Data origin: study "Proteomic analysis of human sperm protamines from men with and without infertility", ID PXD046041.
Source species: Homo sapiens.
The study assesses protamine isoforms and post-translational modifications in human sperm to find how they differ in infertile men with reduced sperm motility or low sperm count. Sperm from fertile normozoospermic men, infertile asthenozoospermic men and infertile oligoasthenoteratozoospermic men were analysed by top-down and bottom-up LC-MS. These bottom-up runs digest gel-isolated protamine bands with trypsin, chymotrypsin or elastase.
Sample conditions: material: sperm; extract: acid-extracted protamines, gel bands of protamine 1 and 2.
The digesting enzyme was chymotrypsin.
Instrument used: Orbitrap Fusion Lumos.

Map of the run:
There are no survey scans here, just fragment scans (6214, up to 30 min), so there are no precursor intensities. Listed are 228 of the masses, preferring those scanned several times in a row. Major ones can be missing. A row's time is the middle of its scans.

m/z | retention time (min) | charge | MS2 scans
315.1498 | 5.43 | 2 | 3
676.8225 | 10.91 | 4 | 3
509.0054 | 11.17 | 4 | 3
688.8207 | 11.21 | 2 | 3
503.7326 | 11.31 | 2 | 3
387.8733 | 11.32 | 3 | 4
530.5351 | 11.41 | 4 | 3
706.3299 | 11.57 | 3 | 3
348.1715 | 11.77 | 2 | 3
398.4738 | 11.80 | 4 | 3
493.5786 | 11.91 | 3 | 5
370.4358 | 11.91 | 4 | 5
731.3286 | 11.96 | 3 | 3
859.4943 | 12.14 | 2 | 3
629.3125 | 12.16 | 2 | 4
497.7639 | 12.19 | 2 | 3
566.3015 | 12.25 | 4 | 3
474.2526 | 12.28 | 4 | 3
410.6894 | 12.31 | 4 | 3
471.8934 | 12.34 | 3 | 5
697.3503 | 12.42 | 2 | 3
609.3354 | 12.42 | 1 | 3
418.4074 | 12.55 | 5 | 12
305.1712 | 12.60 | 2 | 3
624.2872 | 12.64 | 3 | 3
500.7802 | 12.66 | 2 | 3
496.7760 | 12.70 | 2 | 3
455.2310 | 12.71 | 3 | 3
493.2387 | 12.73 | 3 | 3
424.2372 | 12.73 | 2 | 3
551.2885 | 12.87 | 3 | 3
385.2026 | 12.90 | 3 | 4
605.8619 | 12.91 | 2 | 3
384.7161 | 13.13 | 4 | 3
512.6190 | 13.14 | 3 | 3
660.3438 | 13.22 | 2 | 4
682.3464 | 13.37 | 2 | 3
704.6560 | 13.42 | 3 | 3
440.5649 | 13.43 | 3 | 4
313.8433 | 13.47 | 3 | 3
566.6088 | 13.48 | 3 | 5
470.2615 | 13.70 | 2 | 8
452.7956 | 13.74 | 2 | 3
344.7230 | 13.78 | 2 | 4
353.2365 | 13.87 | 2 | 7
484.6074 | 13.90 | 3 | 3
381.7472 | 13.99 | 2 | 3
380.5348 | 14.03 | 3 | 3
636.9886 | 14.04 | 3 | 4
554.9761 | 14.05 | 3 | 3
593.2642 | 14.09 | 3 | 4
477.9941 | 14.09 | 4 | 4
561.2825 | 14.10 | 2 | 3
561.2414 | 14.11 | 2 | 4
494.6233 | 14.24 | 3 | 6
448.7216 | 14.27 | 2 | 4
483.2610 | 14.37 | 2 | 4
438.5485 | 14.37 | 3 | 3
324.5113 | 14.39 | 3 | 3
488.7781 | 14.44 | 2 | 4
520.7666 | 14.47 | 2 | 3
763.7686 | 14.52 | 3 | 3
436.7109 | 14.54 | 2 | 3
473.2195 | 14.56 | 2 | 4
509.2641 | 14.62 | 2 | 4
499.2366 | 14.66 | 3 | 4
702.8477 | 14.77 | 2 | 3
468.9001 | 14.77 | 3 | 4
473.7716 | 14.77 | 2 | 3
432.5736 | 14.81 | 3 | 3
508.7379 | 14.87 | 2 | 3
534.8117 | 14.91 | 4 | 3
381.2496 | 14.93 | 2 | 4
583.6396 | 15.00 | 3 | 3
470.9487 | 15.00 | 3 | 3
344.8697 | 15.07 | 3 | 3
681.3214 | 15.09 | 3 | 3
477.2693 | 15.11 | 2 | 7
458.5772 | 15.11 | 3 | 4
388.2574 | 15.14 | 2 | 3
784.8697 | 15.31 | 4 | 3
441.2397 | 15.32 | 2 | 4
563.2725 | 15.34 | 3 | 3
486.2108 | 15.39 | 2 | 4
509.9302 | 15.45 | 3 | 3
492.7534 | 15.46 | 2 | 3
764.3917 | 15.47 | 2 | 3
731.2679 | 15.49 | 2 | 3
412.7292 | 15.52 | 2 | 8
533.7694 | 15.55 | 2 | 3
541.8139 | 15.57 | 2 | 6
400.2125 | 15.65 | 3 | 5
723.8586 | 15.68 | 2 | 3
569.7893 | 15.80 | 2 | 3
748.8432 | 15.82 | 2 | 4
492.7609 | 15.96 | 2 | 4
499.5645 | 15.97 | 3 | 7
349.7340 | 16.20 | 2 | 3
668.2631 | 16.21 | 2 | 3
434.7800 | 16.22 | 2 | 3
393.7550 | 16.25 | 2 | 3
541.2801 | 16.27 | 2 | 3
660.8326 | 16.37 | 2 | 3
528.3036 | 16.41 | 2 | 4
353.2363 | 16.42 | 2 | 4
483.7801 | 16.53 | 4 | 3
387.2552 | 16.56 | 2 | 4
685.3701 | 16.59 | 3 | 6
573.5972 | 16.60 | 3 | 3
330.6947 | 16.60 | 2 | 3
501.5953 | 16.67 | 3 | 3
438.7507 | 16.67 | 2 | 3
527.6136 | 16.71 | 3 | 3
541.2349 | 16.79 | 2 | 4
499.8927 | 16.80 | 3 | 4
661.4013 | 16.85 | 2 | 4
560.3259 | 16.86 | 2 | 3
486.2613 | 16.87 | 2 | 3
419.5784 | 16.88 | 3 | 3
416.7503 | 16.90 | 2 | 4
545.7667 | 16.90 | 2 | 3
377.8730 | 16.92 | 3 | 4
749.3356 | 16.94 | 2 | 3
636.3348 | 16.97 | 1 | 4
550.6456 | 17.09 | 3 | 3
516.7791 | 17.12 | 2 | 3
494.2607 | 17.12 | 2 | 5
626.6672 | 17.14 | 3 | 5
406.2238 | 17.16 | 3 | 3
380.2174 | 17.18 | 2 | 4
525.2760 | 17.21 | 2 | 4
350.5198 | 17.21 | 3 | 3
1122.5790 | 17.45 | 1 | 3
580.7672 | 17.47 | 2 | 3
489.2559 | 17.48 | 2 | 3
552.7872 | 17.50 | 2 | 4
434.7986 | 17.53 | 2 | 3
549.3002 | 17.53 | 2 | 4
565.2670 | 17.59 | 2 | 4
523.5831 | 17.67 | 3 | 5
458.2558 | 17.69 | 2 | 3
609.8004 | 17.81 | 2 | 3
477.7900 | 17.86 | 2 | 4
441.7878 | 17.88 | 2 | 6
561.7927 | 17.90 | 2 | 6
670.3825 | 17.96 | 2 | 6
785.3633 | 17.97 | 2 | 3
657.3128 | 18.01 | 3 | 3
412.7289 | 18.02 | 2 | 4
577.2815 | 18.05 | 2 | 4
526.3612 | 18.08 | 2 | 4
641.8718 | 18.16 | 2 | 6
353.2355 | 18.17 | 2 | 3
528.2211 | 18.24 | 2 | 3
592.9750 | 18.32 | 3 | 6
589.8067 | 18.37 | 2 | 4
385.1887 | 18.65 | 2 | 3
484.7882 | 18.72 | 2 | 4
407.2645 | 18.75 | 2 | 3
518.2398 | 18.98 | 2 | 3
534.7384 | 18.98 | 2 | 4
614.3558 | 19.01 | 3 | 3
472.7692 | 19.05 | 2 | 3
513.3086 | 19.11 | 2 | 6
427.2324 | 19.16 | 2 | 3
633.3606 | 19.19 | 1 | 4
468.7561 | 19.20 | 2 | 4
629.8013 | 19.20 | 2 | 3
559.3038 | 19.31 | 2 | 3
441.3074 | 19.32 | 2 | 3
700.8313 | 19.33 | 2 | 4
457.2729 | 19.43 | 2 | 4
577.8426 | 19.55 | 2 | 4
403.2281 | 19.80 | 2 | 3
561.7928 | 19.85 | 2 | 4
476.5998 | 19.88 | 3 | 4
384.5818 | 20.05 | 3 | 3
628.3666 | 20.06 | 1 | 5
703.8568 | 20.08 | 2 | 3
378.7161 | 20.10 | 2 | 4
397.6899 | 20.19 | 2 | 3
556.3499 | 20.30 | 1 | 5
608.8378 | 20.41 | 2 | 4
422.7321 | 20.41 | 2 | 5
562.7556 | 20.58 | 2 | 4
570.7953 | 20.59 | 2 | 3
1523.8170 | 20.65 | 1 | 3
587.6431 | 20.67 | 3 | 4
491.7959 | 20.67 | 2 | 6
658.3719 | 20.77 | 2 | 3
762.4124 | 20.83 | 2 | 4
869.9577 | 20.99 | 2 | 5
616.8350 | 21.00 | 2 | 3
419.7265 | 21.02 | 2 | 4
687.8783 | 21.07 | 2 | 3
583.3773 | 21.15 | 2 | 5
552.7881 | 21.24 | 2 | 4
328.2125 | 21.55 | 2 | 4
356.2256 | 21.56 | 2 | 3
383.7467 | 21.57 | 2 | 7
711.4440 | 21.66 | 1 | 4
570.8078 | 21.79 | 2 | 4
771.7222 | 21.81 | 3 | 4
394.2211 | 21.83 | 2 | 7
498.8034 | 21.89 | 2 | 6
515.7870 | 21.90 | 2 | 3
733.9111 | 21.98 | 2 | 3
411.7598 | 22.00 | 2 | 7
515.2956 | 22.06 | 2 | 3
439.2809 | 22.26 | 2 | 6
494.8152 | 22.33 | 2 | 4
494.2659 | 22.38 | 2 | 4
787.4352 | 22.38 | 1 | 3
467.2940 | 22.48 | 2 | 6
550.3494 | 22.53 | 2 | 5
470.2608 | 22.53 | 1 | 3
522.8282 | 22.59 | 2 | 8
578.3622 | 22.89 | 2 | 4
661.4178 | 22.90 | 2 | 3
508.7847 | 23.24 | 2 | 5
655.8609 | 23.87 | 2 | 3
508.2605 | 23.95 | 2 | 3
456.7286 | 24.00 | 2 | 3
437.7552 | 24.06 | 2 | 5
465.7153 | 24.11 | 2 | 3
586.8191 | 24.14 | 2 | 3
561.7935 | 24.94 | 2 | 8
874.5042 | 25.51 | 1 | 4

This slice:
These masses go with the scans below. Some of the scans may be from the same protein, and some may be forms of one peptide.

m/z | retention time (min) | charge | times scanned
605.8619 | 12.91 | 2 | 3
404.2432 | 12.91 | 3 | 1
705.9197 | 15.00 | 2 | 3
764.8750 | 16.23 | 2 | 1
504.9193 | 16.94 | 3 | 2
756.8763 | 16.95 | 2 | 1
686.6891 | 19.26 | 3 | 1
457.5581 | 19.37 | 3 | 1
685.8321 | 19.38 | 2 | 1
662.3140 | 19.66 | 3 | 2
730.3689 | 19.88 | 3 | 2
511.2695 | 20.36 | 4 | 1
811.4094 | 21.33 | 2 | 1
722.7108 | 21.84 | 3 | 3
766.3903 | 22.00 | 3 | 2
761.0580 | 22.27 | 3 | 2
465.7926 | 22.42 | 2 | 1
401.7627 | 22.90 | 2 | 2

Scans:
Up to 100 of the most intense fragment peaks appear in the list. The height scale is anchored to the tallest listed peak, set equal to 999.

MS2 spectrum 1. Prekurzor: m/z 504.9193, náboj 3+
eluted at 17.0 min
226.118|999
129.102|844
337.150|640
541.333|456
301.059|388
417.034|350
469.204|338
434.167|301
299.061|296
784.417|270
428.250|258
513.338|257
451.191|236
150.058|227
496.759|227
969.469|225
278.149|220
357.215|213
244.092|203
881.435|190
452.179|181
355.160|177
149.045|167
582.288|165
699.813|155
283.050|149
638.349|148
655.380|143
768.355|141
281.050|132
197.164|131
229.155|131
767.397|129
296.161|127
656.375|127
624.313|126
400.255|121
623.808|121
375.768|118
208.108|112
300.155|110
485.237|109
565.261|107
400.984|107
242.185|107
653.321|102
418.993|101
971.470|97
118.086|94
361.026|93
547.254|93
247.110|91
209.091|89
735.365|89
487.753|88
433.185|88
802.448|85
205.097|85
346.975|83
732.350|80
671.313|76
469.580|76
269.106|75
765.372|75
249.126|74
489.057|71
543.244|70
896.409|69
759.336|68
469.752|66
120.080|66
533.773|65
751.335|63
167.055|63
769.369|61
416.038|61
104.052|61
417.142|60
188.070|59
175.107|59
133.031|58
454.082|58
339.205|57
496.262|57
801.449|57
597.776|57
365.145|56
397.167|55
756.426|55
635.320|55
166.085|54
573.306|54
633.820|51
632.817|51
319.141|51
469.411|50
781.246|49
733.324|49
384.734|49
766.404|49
What each peak is: {"y1": 150.058, "y2": 249.126, "b2": 269.106, "b3": 397.167, "b6": 759.336, "b8": 969.469, "b8^2": 485.237, "b9^2": 533.773, "b10^2": 582.288, "b11^2": 632.817, "b11-H2O^2": 623.808, "b11-NH3^2": 624.313, "imm(M)": 104.052}
Potential peptides:
- MHQPHQPLPPTVM 90%
From: Beta-casein (CSN2, P02666, Bos taurus), a common contaminant

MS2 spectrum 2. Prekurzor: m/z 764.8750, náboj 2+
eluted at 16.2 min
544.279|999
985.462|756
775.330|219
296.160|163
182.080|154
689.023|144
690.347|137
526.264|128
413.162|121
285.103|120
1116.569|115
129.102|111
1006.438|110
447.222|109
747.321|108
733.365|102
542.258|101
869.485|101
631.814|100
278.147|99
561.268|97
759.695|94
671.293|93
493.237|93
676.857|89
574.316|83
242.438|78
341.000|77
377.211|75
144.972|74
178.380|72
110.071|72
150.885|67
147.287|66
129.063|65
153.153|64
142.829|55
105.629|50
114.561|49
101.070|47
Relative to scan 1, the neutral mass is about 16.00 Da heavier. Shifted by that mass, divided by the ion's charge: that scan's b2 to 285.103, b3 to 413.162, b6 to 775.330, b8 to 985.462, b8^2 to 493.237.
What each peak is: {"y4": 447.222, "y5": 544.279, "y10": 1116.569, "b2": 285.103, "b3": 413.162, "b6": 775.330, "b8": 985.462, "b8^2": 493.237, "b12^2": 690.347, "y5-H2O": 526.264, "b11-H2O^2": 631.814, "internal-PPT-H2O": 278.147, "internal-PPT": 296.160, "imm(Q)": 101.070, "imm(H)": 110.071}
Potential peptides:
- M(ox)HQPHQPLPPTVM 85%
- MH(ox)QPHQPLPPTVM 10%
Localization is not certain.
From: Beta-casein (CSN2, P02666, Bos taurus), a common contaminant

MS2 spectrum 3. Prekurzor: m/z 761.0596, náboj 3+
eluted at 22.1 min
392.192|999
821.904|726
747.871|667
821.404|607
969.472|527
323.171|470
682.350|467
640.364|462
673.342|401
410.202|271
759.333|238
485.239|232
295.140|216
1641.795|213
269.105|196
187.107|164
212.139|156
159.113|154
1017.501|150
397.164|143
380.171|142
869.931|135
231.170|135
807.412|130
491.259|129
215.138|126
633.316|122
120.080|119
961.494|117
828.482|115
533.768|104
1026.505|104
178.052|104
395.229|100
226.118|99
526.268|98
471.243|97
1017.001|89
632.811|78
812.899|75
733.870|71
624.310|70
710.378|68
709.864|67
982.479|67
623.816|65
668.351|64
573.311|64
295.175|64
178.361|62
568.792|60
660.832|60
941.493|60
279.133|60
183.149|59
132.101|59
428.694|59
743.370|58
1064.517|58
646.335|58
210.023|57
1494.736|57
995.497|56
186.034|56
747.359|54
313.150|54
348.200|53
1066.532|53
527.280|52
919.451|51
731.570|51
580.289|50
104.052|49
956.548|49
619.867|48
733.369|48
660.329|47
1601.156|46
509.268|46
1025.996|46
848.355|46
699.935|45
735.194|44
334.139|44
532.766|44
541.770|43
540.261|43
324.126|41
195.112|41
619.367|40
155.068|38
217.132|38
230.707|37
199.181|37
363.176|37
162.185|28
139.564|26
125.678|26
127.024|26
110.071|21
Compared with scan 1, this peptide measures about 768.42 Da heavier. The peaks in common include that scan's b2, b3, b6, b8, b8^2, b9^2 and b11^2.
What each peak is: {"y1": 132.101, "y2": 231.170, "y6": 640.364, "b2": 269.105, "b3": 397.164, "b6": 759.333, "b6^2": 380.171, "b7^2": 428.694, "b8": 969.472, "b8^2": 485.239, "b9": 1066.532, "b9^2": 533.768, "b11^2": 632.811, "b12^2": 682.350, "b13": 1494.736, "b13^2": 747.871, "b14": 1641.795, "b14^2": 821.404, "b15^2": 869.931, "b17^2": 982.479, "b18^2": 1025.996, "b11-H2O^2": 623.816, "b11-NH3^2": 624.310, "b12-H2O^2": 673.342, "b14-NH3^2": 812.899, "b18-H2O^2": 1017.001, "b18-NH3^2": 1017.501, "internal-SV-CO": 159.113, "internal-SV": 187.107, "internal-PP": 195.112, "internal-QP": 226.118, "internal-PQS-H2O": 295.140, "internal-PQS": 313.150, "internal-PPQ": 323.171, "internal-HQP": 363.176, "internal-PPTV": 395.229, "internal-PPQS": 410.202, "internal-PPQSV": 509.268, "internal-PPTVM": 526.268, "internal-PHQPL": 573.311, "imm(M)": 104.052, "imm(H)": 110.071, "imm(F)": 120.080, "b14^2 isotope": 821.904, "b18^2 isotope": 1026.505}
Potential peptides:
- MHQPHQPLPPTVMFPPQSVL 99%
From: Beta-casein (CSN2, P02666, Bos taurus), a common contaminant

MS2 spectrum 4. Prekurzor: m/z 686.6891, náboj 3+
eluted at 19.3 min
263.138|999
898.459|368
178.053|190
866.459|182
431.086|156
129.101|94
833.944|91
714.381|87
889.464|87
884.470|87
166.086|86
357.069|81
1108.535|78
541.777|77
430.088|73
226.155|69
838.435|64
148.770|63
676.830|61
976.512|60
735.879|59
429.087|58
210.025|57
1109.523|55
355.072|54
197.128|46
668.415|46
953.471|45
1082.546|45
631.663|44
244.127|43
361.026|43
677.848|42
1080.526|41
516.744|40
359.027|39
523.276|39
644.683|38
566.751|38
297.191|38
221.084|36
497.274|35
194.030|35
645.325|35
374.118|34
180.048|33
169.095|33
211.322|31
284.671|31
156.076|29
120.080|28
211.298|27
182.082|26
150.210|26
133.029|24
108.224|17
What each peak is: {"y1": 166.086, "y2": 263.138, "y8": 976.512, "b2": 169.095, "b3": 297.191, "b7": 838.435, "b9": 1082.546, "b9^2": 541.777, "b12^2": 735.879, "b14^2": 833.944, "b15^2": 898.459, "b15-H2O^2": 889.464, "internal-PV": 197.128, "internal-PK": 226.155, "internal-PKYPVE": 714.381, "imm(F)": 120.080}
Potential peptides:
- APKHKEM(ox)PFPKYPVEPF 85%
- APKH(ox)KEMPFPKYPVEPF 15%
Localization is not certain.
From: Beta-casein (CSN2, P02666, Bos taurus), a common contaminant

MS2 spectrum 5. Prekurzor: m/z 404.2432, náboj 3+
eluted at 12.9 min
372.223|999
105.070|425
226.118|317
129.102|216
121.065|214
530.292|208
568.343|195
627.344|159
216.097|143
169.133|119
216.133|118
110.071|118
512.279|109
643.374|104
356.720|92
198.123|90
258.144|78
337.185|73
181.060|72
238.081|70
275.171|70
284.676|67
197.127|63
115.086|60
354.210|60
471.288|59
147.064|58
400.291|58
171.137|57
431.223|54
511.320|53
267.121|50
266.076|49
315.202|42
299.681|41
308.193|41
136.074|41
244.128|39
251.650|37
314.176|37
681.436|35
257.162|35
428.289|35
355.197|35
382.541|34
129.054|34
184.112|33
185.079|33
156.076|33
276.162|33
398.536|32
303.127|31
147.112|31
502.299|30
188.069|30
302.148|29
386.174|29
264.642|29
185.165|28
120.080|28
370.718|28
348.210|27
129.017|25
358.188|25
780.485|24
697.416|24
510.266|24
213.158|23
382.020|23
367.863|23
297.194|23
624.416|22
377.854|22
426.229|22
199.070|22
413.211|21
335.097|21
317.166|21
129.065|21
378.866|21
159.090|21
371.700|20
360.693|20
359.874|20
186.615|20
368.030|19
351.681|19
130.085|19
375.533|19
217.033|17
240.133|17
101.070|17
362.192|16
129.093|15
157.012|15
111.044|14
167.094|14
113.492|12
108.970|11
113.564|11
What each peak is: {"y1": 147.112, "y2": 275.171, "y3": 372.223, "y3^2": 186.615, "y4": 471.288, "y5": 568.343, "y5^2": 284.676, "b2": 216.097, "b3": 303.127, "b4": 431.223, "b5": 530.292, "b6": 643.374, "b7^2": 370.718, "y1-H2O": 129.102, "y1-NH3": 130.085, "y2-H2O": 257.162, "y2-NH3": 258.144, "y3-H2O": 354.210, "y3-NH3": 355.197, "y5-NH3^2": 276.162, "b2-NH3": 199.070, "b4-H2O": 413.211, "b5-H2O": 512.279, "a5": 502.299, "internal-SKV-H2O": 297.194, "internal-SKV": 315.202, "internal-SKVL": 428.289, "imm(Q)": 101.070}
Potential peptides:
- SQSKVLPVPQK 99%
From: Beta-casein (CSN2, P02666, Bos taurus), a common contaminant

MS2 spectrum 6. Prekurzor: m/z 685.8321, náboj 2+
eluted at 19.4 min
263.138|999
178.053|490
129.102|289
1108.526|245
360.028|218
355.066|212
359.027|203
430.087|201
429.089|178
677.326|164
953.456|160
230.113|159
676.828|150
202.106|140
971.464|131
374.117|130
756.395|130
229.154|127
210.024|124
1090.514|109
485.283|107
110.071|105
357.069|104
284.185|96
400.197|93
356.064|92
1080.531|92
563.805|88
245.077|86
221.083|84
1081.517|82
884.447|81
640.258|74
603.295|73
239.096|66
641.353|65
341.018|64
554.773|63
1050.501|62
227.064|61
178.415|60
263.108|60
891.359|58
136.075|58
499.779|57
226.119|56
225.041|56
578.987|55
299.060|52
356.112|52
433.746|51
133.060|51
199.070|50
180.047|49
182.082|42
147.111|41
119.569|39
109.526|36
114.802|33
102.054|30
What each peak is: {"y2": 263.138, "y3": 400.197, "y6": 756.395, "y7": 884.447, "y9^2": 563.805, "b2": 245.077, "b3": 374.117, "b8": 971.464, "b9": 1108.526, "b9^2": 554.773, "b10^2": 603.295, "b2-H2O": 227.064, "b3-H2O": 356.112, "b8-H2O": 953.456, "b9-H2O": 1090.514, "a1": 102.054, "a9": 1080.531, "precursor-H2O^2": 676.828, "precursor-NH3^2": 677.326, "imm(H)": 110.071}
Potential peptides:
- EDELQDKIHPF 99%
From: Beta-casein (CSN2, P02666, Bos taurus), a common contaminant

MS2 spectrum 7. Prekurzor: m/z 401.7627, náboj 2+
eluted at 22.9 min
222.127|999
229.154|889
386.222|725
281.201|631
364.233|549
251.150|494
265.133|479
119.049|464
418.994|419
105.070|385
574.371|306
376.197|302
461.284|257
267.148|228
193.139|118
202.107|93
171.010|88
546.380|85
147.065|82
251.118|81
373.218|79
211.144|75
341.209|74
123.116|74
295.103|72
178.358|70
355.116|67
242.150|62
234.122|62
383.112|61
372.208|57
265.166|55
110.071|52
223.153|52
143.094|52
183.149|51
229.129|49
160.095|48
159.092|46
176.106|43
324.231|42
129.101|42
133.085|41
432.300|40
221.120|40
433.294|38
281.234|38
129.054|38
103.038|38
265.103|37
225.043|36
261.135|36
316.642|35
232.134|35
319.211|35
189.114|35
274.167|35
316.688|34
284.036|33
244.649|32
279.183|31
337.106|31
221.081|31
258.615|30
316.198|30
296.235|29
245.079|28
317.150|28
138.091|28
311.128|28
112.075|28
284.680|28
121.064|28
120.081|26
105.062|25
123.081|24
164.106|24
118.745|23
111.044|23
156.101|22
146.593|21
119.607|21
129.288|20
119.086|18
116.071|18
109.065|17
What each peak is: {"y2": 229.154, "b2": 251.150, "b3": 364.233, "b4": 461.284, "b5": 574.371, "y2-H2O": 211.144, "a2": 223.153, "a4": 433.294, "imm(H)": 110.071}
Potential peptides:
- LHLPLPL 90%
From: Beta-casein (CSN2, P02666, Bos taurus), a common contaminant

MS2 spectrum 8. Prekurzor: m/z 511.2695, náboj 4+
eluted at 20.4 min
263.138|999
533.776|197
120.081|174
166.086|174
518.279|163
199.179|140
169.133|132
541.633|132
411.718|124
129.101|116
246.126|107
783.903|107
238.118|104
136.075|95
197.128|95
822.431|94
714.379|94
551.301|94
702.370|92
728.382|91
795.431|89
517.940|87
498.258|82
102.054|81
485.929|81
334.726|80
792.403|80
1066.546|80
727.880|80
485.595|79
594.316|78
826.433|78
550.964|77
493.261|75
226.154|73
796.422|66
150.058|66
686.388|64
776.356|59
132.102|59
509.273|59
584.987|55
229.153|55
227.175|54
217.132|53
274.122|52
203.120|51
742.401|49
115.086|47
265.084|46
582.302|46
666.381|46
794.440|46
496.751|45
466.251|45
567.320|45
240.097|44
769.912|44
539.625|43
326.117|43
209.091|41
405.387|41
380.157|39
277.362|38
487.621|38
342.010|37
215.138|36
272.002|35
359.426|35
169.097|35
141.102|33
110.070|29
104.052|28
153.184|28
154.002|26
Against scan 4, this peptide measures about 16.00 Da lighter. Shared peaks include scan 4's b2, y1 and y2. Shifted by that mass, divided by the ion's charge: scan 4's b7 to 822.431, b9 to 1066.546, b9^2 to 533.776, b12^2 to 727.880.
What each peak is: {"y1": 166.086, "y2": 263.138, "b2": 169.097, "b7": 822.431, "b7^2": 411.718, "b9": 1066.546, "b9^2": 533.776, "b10^2": 582.302, "b12^2": 727.880, "b12^3": 485.595, "b13^3": 517.940, "b14^3": 550.964, "a2": 141.102, "internal-PKYPVE": 714.379, "imm(E)": 102.054, "imm(M)": 104.052, "imm(H)": 110.070, "imm(F)": 120.081, "imm(Y)": 136.075, "b12^3 isotope": 485.929, "b13^3 isotope": 518.279, "b14^3 isotope": 551.301, "b12^2 isotope": 728.382}
Potential peptides:
- APKHKEMPFPKYPVEPF 99%
From: Beta-casein (CSN2, P02666, Bos taurus), a common contaminant

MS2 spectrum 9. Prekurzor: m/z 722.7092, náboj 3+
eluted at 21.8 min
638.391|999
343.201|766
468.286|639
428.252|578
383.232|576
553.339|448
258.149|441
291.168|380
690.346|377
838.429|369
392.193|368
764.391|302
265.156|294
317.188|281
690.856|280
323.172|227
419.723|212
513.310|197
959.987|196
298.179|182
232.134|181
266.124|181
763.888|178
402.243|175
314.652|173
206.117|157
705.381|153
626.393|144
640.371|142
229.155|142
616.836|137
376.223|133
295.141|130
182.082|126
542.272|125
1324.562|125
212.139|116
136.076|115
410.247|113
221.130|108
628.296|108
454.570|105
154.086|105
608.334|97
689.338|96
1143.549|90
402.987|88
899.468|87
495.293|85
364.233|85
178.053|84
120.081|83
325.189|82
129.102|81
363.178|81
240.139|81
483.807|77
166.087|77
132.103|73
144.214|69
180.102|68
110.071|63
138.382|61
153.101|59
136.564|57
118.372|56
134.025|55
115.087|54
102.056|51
Relative to scan 3, this peptide measures about 115.05 Da lighter. Shared peaks include scan 3's y1 and y6. Shifted by that mass, divided by the ion's charge: scan 3's b13^2 to 690.346 (b12^2 here), b14^2 to 763.888 (b13^2 here).
What each peak is: {"y1": 132.103, "y6": 640.371, "b2": 266.124, "b3": 363.178, "b5": 628.296, "b5^2": 314.652, "b7": 838.429, "b7^2": 419.723, "b11^2": 616.836, "b12^2": 690.346, "b13^2": 763.888, "y4-H2O": 428.252, "internal-PTV": 298.179, "internal-PPQ": 323.172, "internal-PPTVM(ox)F": 689.338, "imm(H)": 110.071, "imm(F)": 120.081, "b13^2 isotope": 764.391}
Potential peptides:
- HQPHQPLPPTVM(ox)FPPQSVL 90%
From: Beta-casein (CSN2, P02666, Bos taurus), a common contaminant

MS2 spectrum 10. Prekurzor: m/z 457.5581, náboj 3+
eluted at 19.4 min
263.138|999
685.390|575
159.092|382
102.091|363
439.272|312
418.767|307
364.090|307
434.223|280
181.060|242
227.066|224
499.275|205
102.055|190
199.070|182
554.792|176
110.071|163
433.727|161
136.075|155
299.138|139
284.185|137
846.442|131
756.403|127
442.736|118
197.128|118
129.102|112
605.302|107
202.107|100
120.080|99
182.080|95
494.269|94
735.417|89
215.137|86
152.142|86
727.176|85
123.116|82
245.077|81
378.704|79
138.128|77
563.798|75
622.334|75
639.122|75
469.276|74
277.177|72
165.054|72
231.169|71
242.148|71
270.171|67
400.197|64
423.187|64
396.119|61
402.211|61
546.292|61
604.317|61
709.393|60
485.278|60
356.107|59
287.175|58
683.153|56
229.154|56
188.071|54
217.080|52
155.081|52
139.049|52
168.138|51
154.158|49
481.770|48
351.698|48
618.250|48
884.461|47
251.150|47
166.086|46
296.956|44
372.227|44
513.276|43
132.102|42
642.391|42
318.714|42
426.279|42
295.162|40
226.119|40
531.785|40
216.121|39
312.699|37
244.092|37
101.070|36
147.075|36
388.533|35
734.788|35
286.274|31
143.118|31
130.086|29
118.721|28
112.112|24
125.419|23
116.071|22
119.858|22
The same neutral mass as scan 6, at another charge and at about the same time. Recurring here: scan 6's b2, y2, y3, y6, y7 and y9^2.
What each peak is: {"y1": 166.086, "y2": 263.138, "y3": 400.197, "y4": 513.276, "y6": 756.403, "y6^2": 378.704, "y7": 884.461, "y7^2": 442.736, "y8^2": 499.275, "y9^2": 563.798, "b2": 245.077, "y7-H2O^2": 433.727, "y7-NH3^2": 434.223, "y9-H2O^2": 554.792, "b2-H2O": 227.066, "b3-H2O": 356.107, "a1": 102.055, "a2": 217.080, "internal-DKIH": 494.269, "imm(Q)": 101.070, "imm(H)": 110.071, "imm(F)": 120.080}
Potential peptides:
- EDELQDKIHPF 99%
From: Beta-casein (CSN2, P02666, Bos taurus), a common contaminant

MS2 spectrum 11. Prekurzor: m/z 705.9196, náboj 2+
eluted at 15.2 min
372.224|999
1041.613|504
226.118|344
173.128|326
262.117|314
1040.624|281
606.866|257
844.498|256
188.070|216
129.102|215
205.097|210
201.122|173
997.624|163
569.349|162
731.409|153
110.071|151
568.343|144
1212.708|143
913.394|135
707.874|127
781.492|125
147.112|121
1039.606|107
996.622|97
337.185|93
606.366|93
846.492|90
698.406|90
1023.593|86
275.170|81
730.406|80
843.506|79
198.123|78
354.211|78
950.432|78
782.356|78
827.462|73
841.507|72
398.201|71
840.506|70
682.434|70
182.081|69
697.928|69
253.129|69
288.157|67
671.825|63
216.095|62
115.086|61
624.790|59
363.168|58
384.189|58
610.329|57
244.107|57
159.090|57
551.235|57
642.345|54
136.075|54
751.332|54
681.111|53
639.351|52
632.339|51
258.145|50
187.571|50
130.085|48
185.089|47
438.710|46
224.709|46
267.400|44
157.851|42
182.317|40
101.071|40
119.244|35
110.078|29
Relative to scan 5, this peptide measures about 200.12 Da heavier. Shared peaks include that scan's y1, y2, y3 and y5. Shifted by that mass: that scan's b5 to 730.406 (b7 here), b6 to 843.506 (b8 here).
What each peak is: {"y1": 147.112, "y2": 275.170, "y3": 372.224, "y5": 568.343, "b2": 201.122, "b3": 288.157, "b7": 730.406, "b8": 843.506, "b10": 1039.606, "y1-H2O": 129.102, "y1-NH3": 130.085, "y2-NH3": 258.145, "y3-H2O": 354.211, "b4-H2O": 398.201, "a2": 173.128, "imm(Q)": 101.071}
Potential peptides:
- SLSQSKVLPVPQK 99%
From: Beta-casein (CSN2, P02666, Bos taurus), a common contaminant

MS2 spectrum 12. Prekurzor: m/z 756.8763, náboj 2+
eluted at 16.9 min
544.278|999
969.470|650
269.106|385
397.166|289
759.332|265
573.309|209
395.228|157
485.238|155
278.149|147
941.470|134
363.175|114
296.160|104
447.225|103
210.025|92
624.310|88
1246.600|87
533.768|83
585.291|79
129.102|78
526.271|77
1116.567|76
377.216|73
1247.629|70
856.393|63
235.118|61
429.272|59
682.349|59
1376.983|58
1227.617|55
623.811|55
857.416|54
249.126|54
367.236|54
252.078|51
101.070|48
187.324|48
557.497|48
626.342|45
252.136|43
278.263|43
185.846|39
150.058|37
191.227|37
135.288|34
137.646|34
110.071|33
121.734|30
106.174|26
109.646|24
Same neutral mass as scan 1, at another charge and at about the same time. Shared peaks include scan 1's b2, b3, b6, b8, b8^2, b9^2, y1 and y2.
What each peak is: {"y1": 150.058, "y2": 249.126, "y4": 447.225, "y5": 544.278, "b2": 269.106, "b3": 397.166, "b6": 759.332, "b7": 856.393, "b8": 969.470, "b8^2": 485.238, "b9^2": 533.768, "b12^2": 682.349, "y5-H2O": 526.271, "y11-NH3": 1227.617, "b11-H2O": 1246.600, "b11-H2O^2": 623.811, "a8": 941.470, "internal-PH": 235.118, "internal-PPT-H2O": 278.149, "internal-PPT": 296.160, "internal-HQP": 363.175, "internal-PPTV": 395.228, "internal-PHQPL": 573.309, "imm(Q)": 101.070, "imm(H)": 110.071}
Potential peptides:
- MHQPHQPLPPTVM 99%
From: Beta-casein (CSN2, P02666, Bos taurus), a common contaminant

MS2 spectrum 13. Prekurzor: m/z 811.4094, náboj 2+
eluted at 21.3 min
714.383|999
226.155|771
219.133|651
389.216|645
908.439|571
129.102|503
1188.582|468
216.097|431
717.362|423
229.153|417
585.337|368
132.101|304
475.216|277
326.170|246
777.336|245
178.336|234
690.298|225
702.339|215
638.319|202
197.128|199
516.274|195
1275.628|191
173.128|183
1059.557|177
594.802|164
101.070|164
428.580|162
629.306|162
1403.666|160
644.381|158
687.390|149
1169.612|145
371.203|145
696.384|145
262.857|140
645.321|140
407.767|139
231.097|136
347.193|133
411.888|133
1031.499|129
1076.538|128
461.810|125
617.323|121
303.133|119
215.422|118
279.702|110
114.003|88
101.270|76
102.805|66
What each peak is: {"y1": 132.101, "y2": 219.133, "y3": 347.193, "y8": 908.439, "b2": 226.155, "b3": 389.216, "b5": 585.337, "b6": 714.383, "b9": 1059.557, "b10": 1188.582, "b10^2": 594.802, "b11": 1275.628, "b11^2": 638.319, "b12": 1403.666, "b12^2": 702.339, "b3-H2O": 371.203, "b6-H2O": 696.384, "b11-H2O^2": 629.306, "internal-PV": 197.128, "internal-SQ": 216.097, "internal-TE": 231.097, "internal-SQS": 303.133, "internal-PVE": 326.170, "imm(Q)": 101.070}
Potential peptides:
- PKYPVEPFTESQSL 99%
From: Beta-casein (CSN2, P02666, Bos taurus), a common contaminant

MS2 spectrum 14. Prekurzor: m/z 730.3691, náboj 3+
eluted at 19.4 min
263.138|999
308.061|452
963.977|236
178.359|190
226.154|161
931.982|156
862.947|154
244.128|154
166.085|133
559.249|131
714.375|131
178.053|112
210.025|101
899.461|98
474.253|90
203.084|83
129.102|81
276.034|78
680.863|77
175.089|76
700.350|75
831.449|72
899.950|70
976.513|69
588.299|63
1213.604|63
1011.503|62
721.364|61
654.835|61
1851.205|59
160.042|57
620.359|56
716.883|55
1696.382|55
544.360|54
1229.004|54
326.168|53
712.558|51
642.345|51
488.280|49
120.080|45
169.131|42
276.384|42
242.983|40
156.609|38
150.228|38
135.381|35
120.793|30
Against scan 4, the neutral mass is about 131.04 Da heavier. The peaks in common include scan 4's y1, y2 and y8. Moved by the same mass, divided by the ion's charge: that scan's b14^2 to 899.461 (b15^2 here), b15^2 to 963.977 (b16^2 here).
What each peak is: {"y1": 166.085, "y2": 263.138, "y5": 588.299, "y8": 976.513, "b2": 203.084, "b15^2": 899.461, "b16^2": 963.977, "a2": 175.089, "internal-PVE": 326.168, "internal-PKYPVE": 714.375, "imm(F)": 120.080}
Potential peptides:
- MAPKHKEM(ox)PFPKYPVEPF 75%
- MAPKH(ox)KEMPFPKYPVEPF 10%
Localization is not certain.
From: Beta-casein (CSN2, P02666, Bos taurus), a common contaminant, if the peptide is right

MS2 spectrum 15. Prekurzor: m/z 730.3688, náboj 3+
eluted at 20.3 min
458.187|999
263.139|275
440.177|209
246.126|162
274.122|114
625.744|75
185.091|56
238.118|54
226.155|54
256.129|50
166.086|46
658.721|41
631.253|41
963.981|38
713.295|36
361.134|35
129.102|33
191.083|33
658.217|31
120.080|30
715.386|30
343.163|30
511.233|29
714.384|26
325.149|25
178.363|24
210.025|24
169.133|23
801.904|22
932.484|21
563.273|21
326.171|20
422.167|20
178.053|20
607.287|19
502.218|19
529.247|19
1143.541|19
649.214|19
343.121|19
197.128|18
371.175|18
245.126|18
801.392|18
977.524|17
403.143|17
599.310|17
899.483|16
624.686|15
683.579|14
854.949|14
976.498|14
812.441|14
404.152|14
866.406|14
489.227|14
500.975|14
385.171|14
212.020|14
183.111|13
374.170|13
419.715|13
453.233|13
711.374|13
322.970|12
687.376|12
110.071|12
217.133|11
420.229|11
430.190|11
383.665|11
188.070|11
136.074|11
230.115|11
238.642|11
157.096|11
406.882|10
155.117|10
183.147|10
Compared with scan 4, this peptide measures about 131.04 Da heavier. Shared peaks include that scan's y1, y2 and y8. Moved by the same mass, divided by the ion's charge: that scan's b9^2 to 607.287 (b10^2 here), b12^2 to 801.392 (b13^2 here), b15^2 to 963.981 (b16^2 here).
What each peak is: {"y1": 166.086, "y2": 263.139, "y8": 976.498, "b7^2": 419.715, "b10^2": 607.287, "b13^2": 801.392, "b16^2": 963.981, "y2-H2O": 245.126, "y3-H2O": 374.170, "b5-H2O": 563.273, "a2": 191.083, "imm(H)": 110.071, "imm(F)": 120.080, "imm(Y)": 136.074}
Potential peptides:
- M(ox)APKHKEMPFPKYPVEPF 70%
- MAPKH(ox)KEMPFPKYPVEPF 5%
- MAPKHKEM(ox)PFPKYPVEPF 5%
Localization is not certain.
From: Beta-casein (CSN2, P02666, Bos taurus), a common contaminant

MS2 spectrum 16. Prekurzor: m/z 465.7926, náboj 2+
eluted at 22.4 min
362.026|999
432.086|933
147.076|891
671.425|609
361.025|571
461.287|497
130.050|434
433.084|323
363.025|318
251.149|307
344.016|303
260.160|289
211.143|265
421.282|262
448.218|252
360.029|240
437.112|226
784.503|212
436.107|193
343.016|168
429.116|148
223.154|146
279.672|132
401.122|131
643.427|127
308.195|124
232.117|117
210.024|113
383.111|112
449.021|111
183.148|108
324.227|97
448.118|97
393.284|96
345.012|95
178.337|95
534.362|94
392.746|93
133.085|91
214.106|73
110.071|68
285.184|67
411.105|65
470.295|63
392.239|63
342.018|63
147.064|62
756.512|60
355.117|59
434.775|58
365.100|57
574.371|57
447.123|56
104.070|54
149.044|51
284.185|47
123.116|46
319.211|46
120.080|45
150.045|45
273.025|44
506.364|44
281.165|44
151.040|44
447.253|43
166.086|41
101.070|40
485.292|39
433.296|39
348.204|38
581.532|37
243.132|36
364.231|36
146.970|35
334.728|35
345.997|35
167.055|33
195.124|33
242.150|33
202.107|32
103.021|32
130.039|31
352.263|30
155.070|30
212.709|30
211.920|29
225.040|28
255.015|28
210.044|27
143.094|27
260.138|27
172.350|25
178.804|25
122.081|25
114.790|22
What each peak is: {"y1": 147.076, "y2": 260.160, "y4": 470.295, "b2": 251.149, "b3": 348.204, "b4": 461.287, "b5^2": 279.672, "b6": 671.425, "b7": 784.503, "y1-NH3": 130.050, "y2-H2O": 242.150, "y2-NH3": 243.132, "a2": 223.154, "a6": 643.427, "a7": 756.512, "internal-PLP": 308.195, "internal-LPL": 324.227, "internal-LPLP": 421.282, "internal-PLPLL": 534.362, "imm(Q)": 101.070, "imm(H)": 110.071}
Potential peptides:
- HLPLPLLQ 99%
From: Beta-casein (CSN2, P02666, Bos taurus), a common contaminant

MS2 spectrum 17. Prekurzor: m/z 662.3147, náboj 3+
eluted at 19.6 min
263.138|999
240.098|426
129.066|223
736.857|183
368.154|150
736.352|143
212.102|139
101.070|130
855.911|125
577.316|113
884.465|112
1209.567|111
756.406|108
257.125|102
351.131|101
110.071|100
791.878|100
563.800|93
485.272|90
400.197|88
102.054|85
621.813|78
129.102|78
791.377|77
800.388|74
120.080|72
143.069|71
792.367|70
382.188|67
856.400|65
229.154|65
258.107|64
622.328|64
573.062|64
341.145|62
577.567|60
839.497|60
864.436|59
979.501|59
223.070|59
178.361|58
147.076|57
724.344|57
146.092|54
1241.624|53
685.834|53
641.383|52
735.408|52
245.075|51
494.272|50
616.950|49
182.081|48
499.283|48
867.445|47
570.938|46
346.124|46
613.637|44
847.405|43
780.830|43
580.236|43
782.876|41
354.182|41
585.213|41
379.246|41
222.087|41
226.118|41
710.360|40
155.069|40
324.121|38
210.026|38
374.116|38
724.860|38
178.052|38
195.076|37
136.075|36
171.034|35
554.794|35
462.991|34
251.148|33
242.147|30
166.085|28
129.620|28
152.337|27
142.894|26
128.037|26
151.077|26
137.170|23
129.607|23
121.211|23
Against scan 10, the neutral mass is about 614.27 Da heavier. The peaks in common include scan 10's y1, y2, y3, y6, y7, y8^2 and y9^2. Shifted by that mass, divided by the ion's charge: scan 10's y6^2 to 685.834 (y11^2 here).
What each peak is: {"y1": 166.085, "y2": 263.138, "y3": 400.197, "y5": 641.383, "y6": 756.406, "y7": 884.465, "y8^2": 499.283, "y9^2": 563.800, "y10": 1241.624, "y11^2": 685.834, "y12^2": 736.352, "y13^2": 800.388, "b2": 258.107, "y3-H2O": 382.188, "y7-NH3": 867.445, "y9-H2O^2": 554.794, "y13-H2O^2": 791.377, "y13-NH3^2": 791.878, "y14-NH3^2": 855.911, "b2-H2O": 240.098, "b3-H2O": 368.154, "a1": 102.054, "internal-ED": 245.075, "internal-QQ": 257.125, "internal-TED": 346.124, "internal-KIH": 379.246, "internal-LQDK": 485.272, "internal-DKIH": 494.272, "imm(Q)": 101.070, "imm(H)": 110.071, "imm(F)": 120.080, "y12^2 isotope": 736.857}
Potential peptides:
- EQQQTEDELQDKIHPF 99%
From: Beta-casein (CSN2, P02666, Bos taurus), a common contaminant

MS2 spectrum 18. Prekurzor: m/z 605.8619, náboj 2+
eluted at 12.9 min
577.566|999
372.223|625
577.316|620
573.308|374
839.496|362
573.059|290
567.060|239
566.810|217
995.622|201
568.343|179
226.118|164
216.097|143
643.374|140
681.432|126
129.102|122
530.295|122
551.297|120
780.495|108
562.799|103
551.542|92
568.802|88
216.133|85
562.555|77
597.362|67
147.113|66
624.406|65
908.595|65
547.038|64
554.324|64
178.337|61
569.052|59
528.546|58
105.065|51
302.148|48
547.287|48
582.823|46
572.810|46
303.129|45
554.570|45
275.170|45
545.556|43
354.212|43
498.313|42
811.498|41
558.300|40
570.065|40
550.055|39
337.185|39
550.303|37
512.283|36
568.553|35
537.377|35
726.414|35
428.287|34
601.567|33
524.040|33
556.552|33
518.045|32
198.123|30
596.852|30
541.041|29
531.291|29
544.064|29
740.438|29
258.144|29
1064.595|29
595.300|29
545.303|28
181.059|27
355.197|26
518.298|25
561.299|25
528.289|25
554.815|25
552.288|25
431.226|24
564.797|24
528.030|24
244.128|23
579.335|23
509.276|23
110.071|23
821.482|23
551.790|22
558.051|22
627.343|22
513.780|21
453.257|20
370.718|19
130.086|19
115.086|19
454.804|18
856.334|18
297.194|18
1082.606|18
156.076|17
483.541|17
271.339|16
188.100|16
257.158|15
The same neutral mass as scan 5, in a different charge state and at about the same time. The peaks in common include scan 5's b4, b5, b6, b7^2, y1, y2, y3 and y5.
What each peak is: {"y1": 147.113, "y2": 275.170, "y3": 372.223, "y5": 568.343, "y6": 681.432, "y7": 780.495, "y8": 908.595, "y8^2": 454.804, "y9": 995.622, "y9^2": 498.313, "b2": 216.097, "b3": 303.129, "b4": 431.226, "b5": 530.295, "b6": 643.374, "b7": 740.438, "b7^2": 370.718, "b8": 839.496, "b10": 1064.595, "y1-H2O": 129.102, "y1-NH3": 130.086, "y2-H2O": 257.158, "y2-NH3": 258.144, "y3-H2O": 354.212, "y3-NH3": 355.197, "b5-H2O": 512.283, "b8-H2O": 821.482, "a2": 188.100, "a8": 811.498, "precursor-H2O^2": 596.852, "internal-SKVL": 428.287}
Potential peptides:
- SQSKVLPVPQK 99%
From: Beta-casein (CSN2, P02666, Bos taurus), a common contaminant

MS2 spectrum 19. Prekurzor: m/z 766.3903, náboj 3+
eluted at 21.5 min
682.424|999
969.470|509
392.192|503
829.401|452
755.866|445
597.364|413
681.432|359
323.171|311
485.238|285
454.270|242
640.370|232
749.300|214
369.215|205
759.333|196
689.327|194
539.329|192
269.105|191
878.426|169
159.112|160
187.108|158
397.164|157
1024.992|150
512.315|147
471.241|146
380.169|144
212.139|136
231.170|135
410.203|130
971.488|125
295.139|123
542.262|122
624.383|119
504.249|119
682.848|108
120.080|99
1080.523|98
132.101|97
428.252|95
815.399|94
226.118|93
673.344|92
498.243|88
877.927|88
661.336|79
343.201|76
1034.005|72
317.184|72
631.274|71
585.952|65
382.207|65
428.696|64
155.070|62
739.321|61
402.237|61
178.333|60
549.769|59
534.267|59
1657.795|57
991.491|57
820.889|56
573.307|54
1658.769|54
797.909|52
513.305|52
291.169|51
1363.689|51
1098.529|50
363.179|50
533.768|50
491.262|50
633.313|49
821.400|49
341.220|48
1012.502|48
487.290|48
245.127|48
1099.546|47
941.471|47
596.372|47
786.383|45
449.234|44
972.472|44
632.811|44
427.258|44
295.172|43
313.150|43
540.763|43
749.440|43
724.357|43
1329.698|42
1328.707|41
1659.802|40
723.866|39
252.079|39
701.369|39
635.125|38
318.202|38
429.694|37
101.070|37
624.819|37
Compared with scan 3, the neutral mass is about 15.99 Da heavier. The peaks in common include scan 3's b7^2, b8, b8^2, b9^2, b11^2, y1, y2 and y6. Moved by the same mass, divided by the ion's charge: scan 3's b13^2 to 755.866, b14 to 1657.795, b14^2 to 829.401, b15^2 to 877.927, b18^2 to 1034.005.
What each peak is: {"y1": 132.101, "y2": 231.170, "y3": 318.202, "y6": 640.370, "b2": 269.105, "b3": 397.164, "b5": 631.274, "b6": 759.333, "b6^2": 380.169, "b7^2": 428.696, "b8": 969.470, "b8^2": 485.238, "b9^2": 533.768, "b11^2": 632.811, "b12": 1363.689, "b13^2": 755.866, "b14": 1657.795, "b14^2": 829.401, "b15^2": 877.927, "b18^2": 1034.005, "y4-H2O": 428.252, "b12-H2O^2": 673.344, "b14-NH3^2": 820.889, "b18-H2O^2": 1024.992, "a8": 941.471, "internal-PQS-H2O": 295.139, "internal-PQS": 313.150, "internal-PPQ": 323.171, "internal-HQP": 363.179, "internal-PPQS": 410.203, "internal-PPTVM(ox)": 542.262, "internal-PPTVM(ox)F": 689.327, "imm(Q)": 101.070, "imm(F)": 120.080, "b9^2 isotope": 534.267, "b11^2 isotope": 633.313, "b15^2 isotope": 878.426}
Potential peptides:
- MHQPHQPLPPTVM(ox)FPPQSVL 99%
From: Beta-casein (CSN2, P02666, Bos taurus), a common contaminant

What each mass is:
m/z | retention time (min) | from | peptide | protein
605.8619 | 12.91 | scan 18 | SQSKVLPVPQK | CSN2 of Bos taurus, a contaminant
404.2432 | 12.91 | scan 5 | SQSKVLPVPQK | CSN2 of Bos taurus, a contaminant
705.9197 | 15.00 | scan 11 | SLSQSKVLPVPQK | CSN2 of Bos taurus, a contaminant
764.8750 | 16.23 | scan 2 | M(ox)HQPHQPLPPTVM (site uncertain) | CSN2 of Bos taurus, a contaminant
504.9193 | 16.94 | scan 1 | MHQPHQPLPPTVM | CSN2 of Bos taurus, a contaminant
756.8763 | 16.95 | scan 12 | MHQPHQPLPPTVM | CSN2 of Bos taurus, a contaminant
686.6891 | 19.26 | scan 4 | APKHKEM(ox)PFPKYPVEPF (site uncertain) | CSN2 of Bos taurus, a contaminant
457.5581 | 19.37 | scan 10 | EDELQDKIHPF | CSN2 of Bos taurus, a contaminant
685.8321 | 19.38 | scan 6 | EDELQDKIHPF | CSN2 of Bos taurus, a contaminant
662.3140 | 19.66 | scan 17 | EQQQTEDELQDKIHPF | CSN2 of Bos taurus, a contaminant
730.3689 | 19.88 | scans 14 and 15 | MAPKHKEM(ox)PFPKYPVEPF (uncertain) | CSN2 of Bos taurus, a contaminant, if the peptide is right
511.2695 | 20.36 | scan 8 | APKHKEMPFPKYPVEPF | CSN2 of Bos taurus, a contaminant
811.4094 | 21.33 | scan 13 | PKYPVEPFTESQSL | CSN2 of Bos taurus, a contaminant
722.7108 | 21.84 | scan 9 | HQPHQPLPPTVM(ox)FPPQSVL | CSN2 of Bos taurus, a contaminant
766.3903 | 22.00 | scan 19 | MHQPHQPLPPTVM(ox)FPPQSVL | CSN2 of Bos taurus, a contaminant
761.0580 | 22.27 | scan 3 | MHQPHQPLPPTVMFPPQSVL | CSN2 of Bos taurus, a contaminant
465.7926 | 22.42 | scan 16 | HLPLPLLQ | CSN2 of Bos taurus, a contaminant
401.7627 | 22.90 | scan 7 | LHLPLPL | CSN2 of Bos taurus, a contaminant

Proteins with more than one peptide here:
- Scans 1, 2, 3, 4, 5, 6, 7, 8, 9, 10, 11, 12, 13, 15, 16, 17, 18 and 19: 12 peptides of Beta-casein (CSN2, P02666, Bos taurus), a common contaminant. These scans cover residues 52-67, 117-140, 148-156 and 159-191 of its 224 residues. Scan 14 may belong here too.